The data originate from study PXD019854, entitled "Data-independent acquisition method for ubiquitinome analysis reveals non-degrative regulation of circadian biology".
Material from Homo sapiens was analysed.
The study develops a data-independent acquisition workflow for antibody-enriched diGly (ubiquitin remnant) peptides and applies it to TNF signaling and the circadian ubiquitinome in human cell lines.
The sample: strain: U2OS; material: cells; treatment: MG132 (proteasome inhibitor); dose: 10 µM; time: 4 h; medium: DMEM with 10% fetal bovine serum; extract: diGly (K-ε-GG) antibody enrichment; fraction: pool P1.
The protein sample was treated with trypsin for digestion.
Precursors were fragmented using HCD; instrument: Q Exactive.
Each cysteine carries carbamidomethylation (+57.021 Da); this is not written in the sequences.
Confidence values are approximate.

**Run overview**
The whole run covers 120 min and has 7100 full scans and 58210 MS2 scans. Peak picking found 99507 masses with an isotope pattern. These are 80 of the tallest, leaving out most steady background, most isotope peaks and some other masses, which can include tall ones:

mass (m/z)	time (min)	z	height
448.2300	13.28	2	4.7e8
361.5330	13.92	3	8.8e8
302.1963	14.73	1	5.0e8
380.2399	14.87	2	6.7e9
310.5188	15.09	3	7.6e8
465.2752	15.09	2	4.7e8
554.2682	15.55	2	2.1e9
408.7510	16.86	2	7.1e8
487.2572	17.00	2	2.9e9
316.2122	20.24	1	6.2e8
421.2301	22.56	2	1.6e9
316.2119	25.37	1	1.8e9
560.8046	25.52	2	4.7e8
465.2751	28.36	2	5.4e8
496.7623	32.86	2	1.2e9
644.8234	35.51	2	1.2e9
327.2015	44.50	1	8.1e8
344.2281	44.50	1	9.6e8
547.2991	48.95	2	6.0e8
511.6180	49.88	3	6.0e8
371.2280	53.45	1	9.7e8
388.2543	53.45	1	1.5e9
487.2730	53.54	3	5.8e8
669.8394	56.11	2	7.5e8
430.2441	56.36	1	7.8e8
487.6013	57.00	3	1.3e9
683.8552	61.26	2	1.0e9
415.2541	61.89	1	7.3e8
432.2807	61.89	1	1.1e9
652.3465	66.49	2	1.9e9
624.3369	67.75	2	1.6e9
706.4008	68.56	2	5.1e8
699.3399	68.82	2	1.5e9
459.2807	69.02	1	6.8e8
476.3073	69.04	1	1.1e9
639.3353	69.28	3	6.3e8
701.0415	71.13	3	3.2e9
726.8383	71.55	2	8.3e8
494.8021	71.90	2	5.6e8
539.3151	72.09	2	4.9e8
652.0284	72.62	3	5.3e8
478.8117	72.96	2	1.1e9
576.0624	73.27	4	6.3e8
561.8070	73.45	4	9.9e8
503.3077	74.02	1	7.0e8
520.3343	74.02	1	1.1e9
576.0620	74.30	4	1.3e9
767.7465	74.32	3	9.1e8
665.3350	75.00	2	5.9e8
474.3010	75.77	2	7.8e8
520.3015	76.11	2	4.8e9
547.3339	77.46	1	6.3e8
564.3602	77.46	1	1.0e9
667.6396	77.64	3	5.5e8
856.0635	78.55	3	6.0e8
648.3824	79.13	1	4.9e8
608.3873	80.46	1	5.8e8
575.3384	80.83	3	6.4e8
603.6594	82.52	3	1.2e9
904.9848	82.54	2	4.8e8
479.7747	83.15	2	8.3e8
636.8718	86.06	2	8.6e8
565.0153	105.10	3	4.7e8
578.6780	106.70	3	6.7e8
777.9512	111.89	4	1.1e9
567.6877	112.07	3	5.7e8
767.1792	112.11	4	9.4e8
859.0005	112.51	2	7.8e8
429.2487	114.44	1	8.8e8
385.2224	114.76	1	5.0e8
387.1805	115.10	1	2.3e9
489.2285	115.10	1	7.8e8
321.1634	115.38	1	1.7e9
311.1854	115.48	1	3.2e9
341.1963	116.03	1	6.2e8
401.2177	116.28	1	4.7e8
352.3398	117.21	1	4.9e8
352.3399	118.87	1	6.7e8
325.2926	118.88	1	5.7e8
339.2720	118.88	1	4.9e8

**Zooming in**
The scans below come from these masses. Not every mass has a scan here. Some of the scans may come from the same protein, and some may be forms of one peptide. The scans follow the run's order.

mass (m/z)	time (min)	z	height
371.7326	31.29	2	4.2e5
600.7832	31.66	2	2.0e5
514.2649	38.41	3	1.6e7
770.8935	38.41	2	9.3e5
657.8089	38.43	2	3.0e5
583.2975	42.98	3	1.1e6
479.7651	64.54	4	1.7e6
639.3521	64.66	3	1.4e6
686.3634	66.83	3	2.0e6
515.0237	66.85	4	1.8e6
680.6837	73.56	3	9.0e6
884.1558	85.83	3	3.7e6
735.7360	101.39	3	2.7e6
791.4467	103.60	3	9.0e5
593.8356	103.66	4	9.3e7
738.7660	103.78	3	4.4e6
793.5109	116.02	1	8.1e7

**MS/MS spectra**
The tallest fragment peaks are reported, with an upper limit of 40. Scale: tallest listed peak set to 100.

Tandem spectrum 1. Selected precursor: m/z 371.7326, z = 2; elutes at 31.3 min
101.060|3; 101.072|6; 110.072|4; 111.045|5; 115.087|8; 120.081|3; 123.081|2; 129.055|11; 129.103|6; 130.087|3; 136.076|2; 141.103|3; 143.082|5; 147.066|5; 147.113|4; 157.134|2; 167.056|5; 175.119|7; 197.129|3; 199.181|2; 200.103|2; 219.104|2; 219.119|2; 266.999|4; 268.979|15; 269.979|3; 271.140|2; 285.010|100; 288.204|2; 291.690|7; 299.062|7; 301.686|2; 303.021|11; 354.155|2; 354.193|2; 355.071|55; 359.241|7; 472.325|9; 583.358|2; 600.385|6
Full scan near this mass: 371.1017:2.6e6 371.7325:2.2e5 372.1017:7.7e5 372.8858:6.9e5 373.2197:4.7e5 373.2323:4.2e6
Best match: AAQLAIR
Certainty: 80%
Source protein: Large ribosomal subunit protein eL32 (RPL32, P62910), if the peptide is right
Ion assignments:
y4: 472.325
a2: 115.087
y1: 175.119
y3: 359.241
y5: 600.385
imm. Q: 101.072
b2: 143.082
y5-NH3: 583.358
y2: 288.204
b3: 271.140

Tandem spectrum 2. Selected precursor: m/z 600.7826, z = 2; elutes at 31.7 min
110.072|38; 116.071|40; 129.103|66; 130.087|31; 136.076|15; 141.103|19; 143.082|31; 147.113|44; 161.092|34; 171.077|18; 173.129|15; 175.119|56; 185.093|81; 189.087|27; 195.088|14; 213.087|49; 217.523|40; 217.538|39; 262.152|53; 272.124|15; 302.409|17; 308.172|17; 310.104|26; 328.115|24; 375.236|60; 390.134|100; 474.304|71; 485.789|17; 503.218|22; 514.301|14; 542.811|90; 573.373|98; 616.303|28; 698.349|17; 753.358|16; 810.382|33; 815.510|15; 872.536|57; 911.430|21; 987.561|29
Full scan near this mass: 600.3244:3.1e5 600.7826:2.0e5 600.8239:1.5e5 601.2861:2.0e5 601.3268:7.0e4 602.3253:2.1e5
Best match: no peptide assigned

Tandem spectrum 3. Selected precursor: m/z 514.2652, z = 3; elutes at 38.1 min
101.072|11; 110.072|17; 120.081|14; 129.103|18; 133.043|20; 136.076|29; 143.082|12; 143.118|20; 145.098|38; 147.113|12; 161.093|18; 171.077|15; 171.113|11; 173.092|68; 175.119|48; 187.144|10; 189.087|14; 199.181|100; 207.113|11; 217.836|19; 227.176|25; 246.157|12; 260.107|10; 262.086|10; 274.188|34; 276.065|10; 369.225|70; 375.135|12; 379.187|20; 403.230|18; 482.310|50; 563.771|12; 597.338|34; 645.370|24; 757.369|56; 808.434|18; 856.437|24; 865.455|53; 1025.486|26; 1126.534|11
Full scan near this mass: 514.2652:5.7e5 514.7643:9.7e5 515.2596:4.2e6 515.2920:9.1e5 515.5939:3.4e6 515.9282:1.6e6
Best match: LLTSTCGYK(+114.04)EVR
Certainty: 99%
Source protein: Integrator complex subunit 1 (INTS1, Q8N201)
Ion assignments:
a2: 199.181
y6: 865.455
y1: 175.119
y2: 274.188
imm. Y: 136.076
y7: 1025.486
b2: 227.176
y4: 645.370
imm. C(cam): 133.043
y3: 403.230
y5: 808.434
y8 2+: 563.771
y8: 1126.534

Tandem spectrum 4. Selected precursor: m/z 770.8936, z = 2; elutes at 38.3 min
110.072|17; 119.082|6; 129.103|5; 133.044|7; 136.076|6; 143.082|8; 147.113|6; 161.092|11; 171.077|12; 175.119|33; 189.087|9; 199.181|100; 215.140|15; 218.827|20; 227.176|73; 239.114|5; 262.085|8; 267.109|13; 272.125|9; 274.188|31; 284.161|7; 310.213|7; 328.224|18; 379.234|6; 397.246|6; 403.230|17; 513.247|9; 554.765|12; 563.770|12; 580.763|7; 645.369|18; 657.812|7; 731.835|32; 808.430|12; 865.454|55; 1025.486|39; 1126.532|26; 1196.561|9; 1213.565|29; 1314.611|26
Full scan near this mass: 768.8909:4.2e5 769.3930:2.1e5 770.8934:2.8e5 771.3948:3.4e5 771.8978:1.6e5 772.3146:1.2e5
Same neutral mass as scan 3, at another charge and at about the same time. Recurring here: scan 3's y2, y3, y4, y5, y6, y7, y8 and y8 2+.
Best match: LLTSTCGYK(+114.04)EVR
Certainty: 99%
Source protein: Integrator complex subunit 1 (INTS1, Q8N201)
Ion assignments:
a2: 199.181
b2: 227.176
y6: 865.454
y7: 1025.486
y1: 175.119
y2: 274.188
y9: 1213.565
y10: 1314.611
y8: 1126.532
b3: 328.224
y4: 645.369
y3: 403.230
internal-LT: 215.140
y8-H2O 2+: 554.765
y8 2+: 563.770
y5: 808.430
internal-TS-H2O: 171.077
internal-TS-CO: 161.092
internal-TS: 189.087
y7 2+: 513.247
internal-TC: 262.085
b3-H2O: 310.213
imm. C(cam): 133.044
y10 2+: 657.812
imm. Y: 136.076
b4-H2O: 397.246

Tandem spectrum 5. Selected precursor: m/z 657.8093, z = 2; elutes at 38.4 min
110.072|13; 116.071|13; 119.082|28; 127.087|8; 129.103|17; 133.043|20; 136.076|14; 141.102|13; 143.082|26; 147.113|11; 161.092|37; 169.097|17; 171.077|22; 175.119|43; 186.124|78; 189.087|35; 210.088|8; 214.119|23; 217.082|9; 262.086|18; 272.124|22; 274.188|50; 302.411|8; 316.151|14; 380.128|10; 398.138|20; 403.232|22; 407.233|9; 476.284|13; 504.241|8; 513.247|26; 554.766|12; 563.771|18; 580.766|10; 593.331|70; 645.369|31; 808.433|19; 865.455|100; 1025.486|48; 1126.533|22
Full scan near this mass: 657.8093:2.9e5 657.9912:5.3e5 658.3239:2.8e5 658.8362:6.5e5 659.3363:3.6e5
Compared with scan 4, this peptide measures about 226.17 Da lighter. The two peak together, so the shorter may have broken off the longer in the ion source. Recurring here: that scan's y3, y4, y5, y6, y7, y7 2+, y8 and y8 2+.
Best match: TSTCGYK(+114.04)EVR
Certainty: 99%
Source protein: Integrator complex subunit 1 (INTS1, Q8N201)
Ion assignments:
y6: 865.455
y2: 274.188
y7: 1025.486
y1: 175.119
a2: 161.092
b2: 189.087
y4: 645.369
y7 2+: 513.247
b2-H2O: 171.077
y8: 1126.533
b3-H2O: 272.124
y3: 403.232
imm. C(cam): 133.043
y5: 808.433
internal-TC: 262.086
y8 2+: 563.771
imm. Y: 136.076
y8-H2O 2+: 554.766
y7-H2O 2+: 504.241

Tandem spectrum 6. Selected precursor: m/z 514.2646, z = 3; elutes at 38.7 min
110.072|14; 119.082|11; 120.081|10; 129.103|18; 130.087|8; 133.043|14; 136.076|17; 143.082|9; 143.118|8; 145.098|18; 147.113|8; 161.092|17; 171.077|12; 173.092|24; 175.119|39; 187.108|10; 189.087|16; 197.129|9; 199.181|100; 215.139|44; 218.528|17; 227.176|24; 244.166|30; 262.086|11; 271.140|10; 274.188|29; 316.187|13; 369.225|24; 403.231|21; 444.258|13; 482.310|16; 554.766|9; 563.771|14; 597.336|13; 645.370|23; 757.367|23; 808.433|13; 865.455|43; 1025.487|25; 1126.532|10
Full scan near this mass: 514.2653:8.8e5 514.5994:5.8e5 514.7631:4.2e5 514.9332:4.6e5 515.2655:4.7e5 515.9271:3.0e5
The same neutral mass as scan 4, in a different charge state and at about the same time. Shared peaks include scan 4's y2, y3, y4, y5, y6, y7, y8 and y8 2+.
Best match: LLTSTCGYK(+114.04)EVR
Certainty: 99%
Source protein: Integrator complex subunit 1 (INTS1, Q8N201)
Ion assignments:
a2: 199.181
internal-LT: 215.139
y6: 865.455
y1: 175.119
y2: 274.188
y7: 1025.487
b2: 227.176
y4: 645.370
y3: 403.231
imm. Y: 136.076
internal-TS-CO: 161.092
internal-TS: 189.087
imm. C(cam): 133.043
y8 2+: 563.771
y5: 808.433
internal-TS-H2O: 171.077
internal-TC: 262.086
y8: 1126.532
y8-H2O 2+: 554.766
internal-LT-H2O: 197.129

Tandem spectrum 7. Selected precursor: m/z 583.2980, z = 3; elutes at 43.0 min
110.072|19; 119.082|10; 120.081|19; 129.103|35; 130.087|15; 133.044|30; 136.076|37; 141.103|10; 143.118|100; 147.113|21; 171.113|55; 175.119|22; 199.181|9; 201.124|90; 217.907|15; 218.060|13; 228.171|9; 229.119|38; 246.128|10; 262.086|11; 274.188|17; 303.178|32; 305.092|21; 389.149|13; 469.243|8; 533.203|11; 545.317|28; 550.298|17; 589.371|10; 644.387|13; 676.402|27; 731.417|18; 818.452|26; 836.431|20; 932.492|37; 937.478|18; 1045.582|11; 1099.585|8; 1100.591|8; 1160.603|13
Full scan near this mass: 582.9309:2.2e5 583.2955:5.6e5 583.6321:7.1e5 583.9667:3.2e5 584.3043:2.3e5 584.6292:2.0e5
Best match: VASGCLDINSSVK(+114.04)GAR
Certainty: 99%
Source protein: Propionyl-CoA carboxylase beta chain, mitochondrial (PCCB, P05166)
Ion assignments:
a2: 143.118
b2: 171.113
y8: 932.492
y3: 303.178
imm. C(cam): 133.044
y4: 545.317
y7: 818.452
y1: 175.119
internal-SGC: 305.092
y6: 731.417
y5: 644.387
y10: 1160.603
internal-CLD: 389.149
y9: 1045.582

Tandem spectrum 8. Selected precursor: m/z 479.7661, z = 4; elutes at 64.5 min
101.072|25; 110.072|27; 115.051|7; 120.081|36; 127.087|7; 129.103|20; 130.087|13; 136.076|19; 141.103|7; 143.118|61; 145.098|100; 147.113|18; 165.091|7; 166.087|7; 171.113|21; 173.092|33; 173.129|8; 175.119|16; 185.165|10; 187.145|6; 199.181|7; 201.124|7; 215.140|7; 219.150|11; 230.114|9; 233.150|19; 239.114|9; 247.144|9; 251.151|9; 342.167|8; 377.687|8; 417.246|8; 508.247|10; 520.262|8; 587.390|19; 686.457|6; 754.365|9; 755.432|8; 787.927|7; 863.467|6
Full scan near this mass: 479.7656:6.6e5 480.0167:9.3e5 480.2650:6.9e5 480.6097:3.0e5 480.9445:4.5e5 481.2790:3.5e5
Best match: TAGLVM(+15.99)THLILK(+114.04)DM(+15.99)VK
Certainty: 90%
Source protein: Condensin complex subunit 1 (NCAPD2, Q15021)
Ion assignments:
a2: 145.098
b2: 173.092
imm. H: 110.072
y1-H2O: 129.103
y1: 147.113
y1-NH3: 130.087
y4: 508.247
b3: 230.114
y6: 863.467

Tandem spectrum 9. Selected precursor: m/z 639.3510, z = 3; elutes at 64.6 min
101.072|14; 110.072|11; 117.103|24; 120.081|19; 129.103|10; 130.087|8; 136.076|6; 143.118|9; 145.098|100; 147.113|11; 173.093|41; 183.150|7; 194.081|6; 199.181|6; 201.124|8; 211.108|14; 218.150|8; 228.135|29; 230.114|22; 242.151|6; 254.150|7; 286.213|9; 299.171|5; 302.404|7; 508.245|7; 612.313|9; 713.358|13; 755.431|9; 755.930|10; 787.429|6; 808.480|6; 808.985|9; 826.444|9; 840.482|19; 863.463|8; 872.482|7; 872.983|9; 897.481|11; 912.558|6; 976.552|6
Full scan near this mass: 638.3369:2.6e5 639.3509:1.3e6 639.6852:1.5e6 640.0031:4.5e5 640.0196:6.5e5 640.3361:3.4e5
Same neutral mass as scan 8, at another charge and at about the same time. The peaks in common include scan 8's b2, b3, y1, y4 and y6.
Best match: TAGLVM(+15.99)THLILK(+114.04)DM(+15.99)VK
Certainty: 90%
Source protein: Condensin complex subunit 1 (NCAPD2, Q15021)
Ion assignments:
a2: 145.098
b2: 173.093
b3: 230.114
y14-CH4SO 2+: 840.482
imm. H: 110.072
y1: 147.113
y12-CH4SO 2+ 13C: 755.930
y1-H2O: 129.103
y14 2+ 13C: 872.983
y12-CH4SO 2+: 755.431
y6: 863.463
y1-NH3: 130.087
y14 2+: 872.482
y4: 508.245
y7: 976.552
y7-CH4SO: 912.558
internal-AGL: 242.151
y12 2+: 787.429

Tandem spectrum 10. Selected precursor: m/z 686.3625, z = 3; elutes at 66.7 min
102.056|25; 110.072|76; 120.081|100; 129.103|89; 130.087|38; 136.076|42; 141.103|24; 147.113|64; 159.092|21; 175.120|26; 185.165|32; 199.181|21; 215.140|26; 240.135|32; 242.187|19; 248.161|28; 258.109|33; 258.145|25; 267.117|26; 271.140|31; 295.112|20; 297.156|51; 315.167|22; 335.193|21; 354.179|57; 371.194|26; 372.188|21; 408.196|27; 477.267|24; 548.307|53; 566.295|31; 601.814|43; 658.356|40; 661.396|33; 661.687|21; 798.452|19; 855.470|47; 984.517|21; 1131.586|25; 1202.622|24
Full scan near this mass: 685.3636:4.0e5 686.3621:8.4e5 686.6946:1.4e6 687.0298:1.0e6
Best match: EK(+114.04)QEILAFEGHLAAASTK
Certainty: 99%
Source protein: Integrator complex subunit 1 (INTS1, Q8N201)
Ion assignments:
imm. F: 120.081
y1-H2O: 129.103
imm. H: 110.072
y1: 147.113
b2-H2O: 354.179
y6: 548.307
b6: 855.470
b9 2+: 601.814
y13 2+: 658.356
y1-NH3: 130.087
internal-QE: 258.109
y7: 661.396
y11 2+: 566.295
y2: 248.161
internal-QEI: 371.194
y11: 1131.586
a1: 102.056
y5: 477.267
b9: 1202.622
y3: 335.193
y3-H2O 2+: 159.092
b2: 372.188
y10: 984.517
y8: 798.452

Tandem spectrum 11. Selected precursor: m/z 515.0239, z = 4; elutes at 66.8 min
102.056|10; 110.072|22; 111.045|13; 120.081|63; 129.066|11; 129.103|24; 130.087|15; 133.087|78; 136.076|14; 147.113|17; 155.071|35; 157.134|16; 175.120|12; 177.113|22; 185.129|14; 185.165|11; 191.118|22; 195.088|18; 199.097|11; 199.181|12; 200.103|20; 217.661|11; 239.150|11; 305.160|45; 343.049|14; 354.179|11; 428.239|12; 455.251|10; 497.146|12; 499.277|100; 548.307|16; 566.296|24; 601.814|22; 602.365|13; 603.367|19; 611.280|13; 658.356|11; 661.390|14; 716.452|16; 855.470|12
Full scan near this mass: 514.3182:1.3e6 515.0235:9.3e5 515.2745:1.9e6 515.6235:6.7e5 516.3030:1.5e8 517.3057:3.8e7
Same neutral mass as scan 10, at another charge and at about the same time. Recurring here: that scan's b6, b9 2+, y1, y6, y7, y11 2+ and y13 2+.
Best match: EK(+114.04)QEILAFEGHLAAASTK
Certainty: 90%
Source protein: Integrator complex subunit 1 (INTS1, Q8N201)
Ion assignments:
imm. F: 120.081
y1-H2O: 129.103
y11 2+: 566.296
b9 2+: 601.814
imm. H: 110.072
y1: 147.113
y6: 548.307
y1-NH3: 130.087
y7: 661.390
b4-H2O: 611.280
b6: 855.470
b6 2+: 428.239
y13 2+: 658.356
b2-H2O: 354.179
a1: 102.056

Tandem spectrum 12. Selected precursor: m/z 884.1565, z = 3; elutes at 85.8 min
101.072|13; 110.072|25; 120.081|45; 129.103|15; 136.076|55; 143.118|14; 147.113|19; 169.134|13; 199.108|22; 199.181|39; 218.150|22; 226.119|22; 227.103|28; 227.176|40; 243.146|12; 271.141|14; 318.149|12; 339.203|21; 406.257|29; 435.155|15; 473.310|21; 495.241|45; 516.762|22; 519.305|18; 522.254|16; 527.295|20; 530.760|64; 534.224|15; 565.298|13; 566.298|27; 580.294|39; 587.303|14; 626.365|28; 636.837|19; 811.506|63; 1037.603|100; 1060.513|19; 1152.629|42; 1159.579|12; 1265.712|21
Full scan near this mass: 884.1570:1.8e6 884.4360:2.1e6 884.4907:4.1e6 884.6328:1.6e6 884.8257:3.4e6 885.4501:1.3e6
Best match: VK(+114.04)GQVSEM(+15.99)AVLLIDPEPQIAALAK
Certainty: 99%
Source protein: Condensin complex subunit 1 (NCAPD2, Q15021)
Ion assignments:
y10: 1037.603
b9 2+: 530.760
y8: 811.506
b8 2+: 495.241
y11: 1152.629
internal-LL: 227.176
internal-LL-CO: 199.181
b10 2+: 580.294
y8 2+: 406.257
b5: 626.365
internal-PE: 227.103
internal-PQ: 226.119
y2: 218.150
internal-PE-CO: 199.108
y12: 1265.712
internal-PQI: 339.203
y5: 473.310
b4: 527.295
b9: 1060.513
b11 2+: 636.837
y1: 147.113
y10 2+: 519.305
y1-H2O: 129.103
internal-SEM(+15.99)A: 435.155
imm. Q: 101.072
internal-PEPQI: 565.298
b10: 1159.579
internal-M(+15.99)AV: 318.149

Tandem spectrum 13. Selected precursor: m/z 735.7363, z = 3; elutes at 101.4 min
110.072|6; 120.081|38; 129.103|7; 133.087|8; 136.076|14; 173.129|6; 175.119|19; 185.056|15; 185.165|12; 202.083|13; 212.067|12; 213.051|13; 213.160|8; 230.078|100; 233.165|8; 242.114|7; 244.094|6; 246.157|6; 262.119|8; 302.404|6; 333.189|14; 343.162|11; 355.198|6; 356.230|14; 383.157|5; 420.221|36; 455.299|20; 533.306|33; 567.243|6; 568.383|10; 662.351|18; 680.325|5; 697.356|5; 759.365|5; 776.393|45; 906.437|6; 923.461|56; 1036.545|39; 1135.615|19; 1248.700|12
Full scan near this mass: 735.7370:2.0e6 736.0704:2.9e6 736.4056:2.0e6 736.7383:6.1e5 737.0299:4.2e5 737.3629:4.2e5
Best match: DNLGTTIK(+114.04)LVIFNELSSAR
Certainty: 99%
Source protein: Integrator complex subunit 1 (INTS1, Q8N201)
Ion assignments:
b2: 230.078
y8: 923.461
y7: 776.393
y9: 1036.545
imm. F: 120.081
y4: 420.221
y5: 533.306
internal-K(+114.04)LV: 455.299
y1: 175.119
y10: 1135.615
y6: 662.351
internal-IK(+114.04): 356.230
y3: 333.189
b2-NH3: 213.051
a2: 202.083
b2-H2O: 212.067
internal-LV-CO: 185.165
y11: 1248.700
b3: 343.162
internal-IK(+114.04)LV: 568.383
internal-LV: 213.160
internal-FN: 262.119
internal-NE: 244.094
y8-NH3: 906.437
y2: 246.157
b4-NH3: 383.157
b7-H2O: 697.356
y7-NH3: 759.365

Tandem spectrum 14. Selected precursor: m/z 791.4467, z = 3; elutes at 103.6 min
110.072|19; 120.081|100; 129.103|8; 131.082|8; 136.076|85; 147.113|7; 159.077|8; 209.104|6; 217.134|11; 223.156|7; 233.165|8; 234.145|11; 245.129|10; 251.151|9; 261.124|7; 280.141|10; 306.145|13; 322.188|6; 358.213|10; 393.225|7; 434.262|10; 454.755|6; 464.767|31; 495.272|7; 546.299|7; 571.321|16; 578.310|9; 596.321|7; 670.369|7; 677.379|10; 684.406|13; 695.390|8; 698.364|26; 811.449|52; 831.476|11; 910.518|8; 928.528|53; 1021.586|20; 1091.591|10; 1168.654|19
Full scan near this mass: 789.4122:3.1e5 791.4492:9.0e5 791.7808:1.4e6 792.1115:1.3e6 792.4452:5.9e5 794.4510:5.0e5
Best match: SAFLAAHIPLFLYPFLHTVSK
Certainty: 99%
Source protein: CCR4-NOT transcription complex subunit 9 (CNOT9, Q92600)
Ion assignments:
imm. F: 120.081
imm. Y: 136.076
y8: 928.528
b8: 811.449
y8 2+: 464.767
b7: 698.364
b10: 1021.586
b11: 1168.654
imm. H: 110.072
y5: 571.321
y6: 684.406
b3: 306.145
y7: 831.476
y2: 234.145
internal-PF-CO: 217.134
internal-AAH: 280.141
y9: 1091.591
internal-PF: 245.129
internal-PLF: 358.213
y4: 434.262
internal-HI: 251.151
internal-PFLHTV: 695.390
y1-H2O: 129.103
a2: 131.082
b2: 159.077
y8-H2O: 910.518
y9 2+: 546.299
y1: 147.113
a7: 670.369
internal-HI-CO: 223.156
internal-YP: 261.124
internal-PFLH: 495.272
internal-LAAH: 393.225
internal-PFLHT: 596.321
internal-AHI: 322.188
internal-AH: 209.104
b9 2+: 454.755

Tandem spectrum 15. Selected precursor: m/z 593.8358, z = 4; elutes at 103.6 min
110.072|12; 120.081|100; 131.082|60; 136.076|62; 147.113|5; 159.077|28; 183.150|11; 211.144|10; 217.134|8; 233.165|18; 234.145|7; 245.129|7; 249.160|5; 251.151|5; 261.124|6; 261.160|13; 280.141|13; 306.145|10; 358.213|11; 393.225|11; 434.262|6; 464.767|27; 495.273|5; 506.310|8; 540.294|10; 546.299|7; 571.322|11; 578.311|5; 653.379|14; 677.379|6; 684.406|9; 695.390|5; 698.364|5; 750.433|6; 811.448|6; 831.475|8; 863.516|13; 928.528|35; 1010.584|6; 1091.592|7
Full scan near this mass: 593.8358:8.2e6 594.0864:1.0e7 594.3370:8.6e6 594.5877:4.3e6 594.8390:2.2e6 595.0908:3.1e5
The same neutral mass as scan 14, at another charge and at about the same time. Shared peaks include that scan's y4, y5, y6, y7, y8, y8 2+, y9 and y9 2+.
Best match: SAFLAAHIPLFLYPFLHTVSK
Certainty: 99%
Source protein: CCR4-NOT transcription complex subunit 9 (CNOT9, Q92600)
Ion assignments:
imm. F: 120.081
imm. Y: 136.076
a2: 131.082
y8: 928.528
b2: 159.077
y8 2+: 464.767
internal-FL-CO: 233.165
internal-FL: 261.160
internal-AAH: 280.141
imm. H: 110.072
y5: 571.322
internal-PLF: 358.213
internal-LAAH: 393.225
internal-IP-CO: 183.150
internal-IP: 211.144
b3: 306.145
y6: 684.406
internal-PF-CO: 217.134
y7: 831.475
y2: 234.145
y9 2+: 546.299
internal-PF: 245.129
y9: 1091.592
internal-YP: 261.124
y4: 434.262
b8: 811.448
internal-HI: 251.151
internal-PFLHTV: 695.390
b7: 698.364
y1: 147.113
internal-PFLH: 495.273

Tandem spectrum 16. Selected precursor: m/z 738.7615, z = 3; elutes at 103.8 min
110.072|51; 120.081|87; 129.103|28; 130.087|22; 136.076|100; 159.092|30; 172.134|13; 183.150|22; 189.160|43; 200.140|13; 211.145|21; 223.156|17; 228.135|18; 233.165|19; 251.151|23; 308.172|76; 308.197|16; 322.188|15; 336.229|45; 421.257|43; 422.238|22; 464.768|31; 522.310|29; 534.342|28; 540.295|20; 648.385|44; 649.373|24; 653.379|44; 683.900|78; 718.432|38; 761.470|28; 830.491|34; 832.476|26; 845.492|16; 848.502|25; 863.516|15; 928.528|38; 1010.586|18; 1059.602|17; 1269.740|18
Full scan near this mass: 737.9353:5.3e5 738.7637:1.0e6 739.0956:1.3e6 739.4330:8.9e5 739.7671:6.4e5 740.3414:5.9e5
Compared with scan 14, this peptide measures about 158.06 Da lighter. Recurring here: that scan's y8 and y8 2+. Moved by the same mass: that scan's b7 to 540.295 (b5 here), b8 to 653.379 (b6 here), b10 to 863.516 (b8 here), b11 to 1010.586 (b9 here).
Best match: FLAAHIPLFLYPFLHTVSK
Certainty: 70%
Source protein: CCR4-NOT transcription complex subunit 9 (CNOT9, Q92600), if the peptide is right
Ion assignments:
imm. Y: 136.076
imm. F: 120.081
imm. H: 110.072
b6: 653.379
y8: 928.528
y8 2+: 464.768
y1-H2O: 129.103
y1-NH3: 130.087
b5: 540.295
a2: 233.165
b9: 1010.586
b8: 863.516
internal-AHI: 322.188

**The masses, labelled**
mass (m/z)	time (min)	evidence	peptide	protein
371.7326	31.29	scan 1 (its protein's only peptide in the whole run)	AAQLAIR (uncertain)	RPL32, if the peptide is right (rests on one peptide)
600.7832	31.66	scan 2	not assigned	-
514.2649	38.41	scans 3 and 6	LLTSTCGYK(+114.04)EVR	INTS1
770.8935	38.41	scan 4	LLTSTCGYK(+114.04)EVR	INTS1
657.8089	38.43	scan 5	TSTCGYK(+114.04)EVR	INTS1
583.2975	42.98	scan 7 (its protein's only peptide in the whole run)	VASGCLDINSSVK(+114.04)GAR	PCCB (rests on one peptide)
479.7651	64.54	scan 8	TAGLVM(+15.99)THLILK(+114.04)DM(+15.99)VK	NCAPD2
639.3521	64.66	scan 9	TAGLVM(+15.99)THLILK(+114.04)DM(+15.99)VK	NCAPD2
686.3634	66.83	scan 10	EK(+114.04)QEILAFEGHLAAASTK	INTS1
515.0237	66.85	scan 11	EK(+114.04)QEILAFEGHLAAASTK	INTS1
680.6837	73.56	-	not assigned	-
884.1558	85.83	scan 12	VK(+114.04)GQVSEM(+15.99)AVLLIDPEPQIAALAK	NCAPD2
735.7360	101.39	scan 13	DNLGTTIK(+114.04)LVIFNELSSAR	INTS1
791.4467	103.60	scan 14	SAFLAAHIPLFLYPFLHTVSK	CNOT9
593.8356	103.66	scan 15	SAFLAAHIPLFLYPFLHTVSK	CNOT9
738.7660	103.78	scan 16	FLAAHIPLFLYPFLHTVSK (uncertain)	CNOT9, if the peptide is right
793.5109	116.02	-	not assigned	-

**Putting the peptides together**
- Scans 3, 4, 5, 6, 10, 11 and 13: 4 peptides of Integrator complex subunit 1 (INTS1, Q8N201). These scans cover residues 353-364, 436-454 and 802-819 of its 2190 residues.
- Scans 8, 9 and 12: 2 peptides of Condensin complex subunit 1 (NCAPD2, Q15021). These scans cover residues 1111-1150 of its 1401 residues.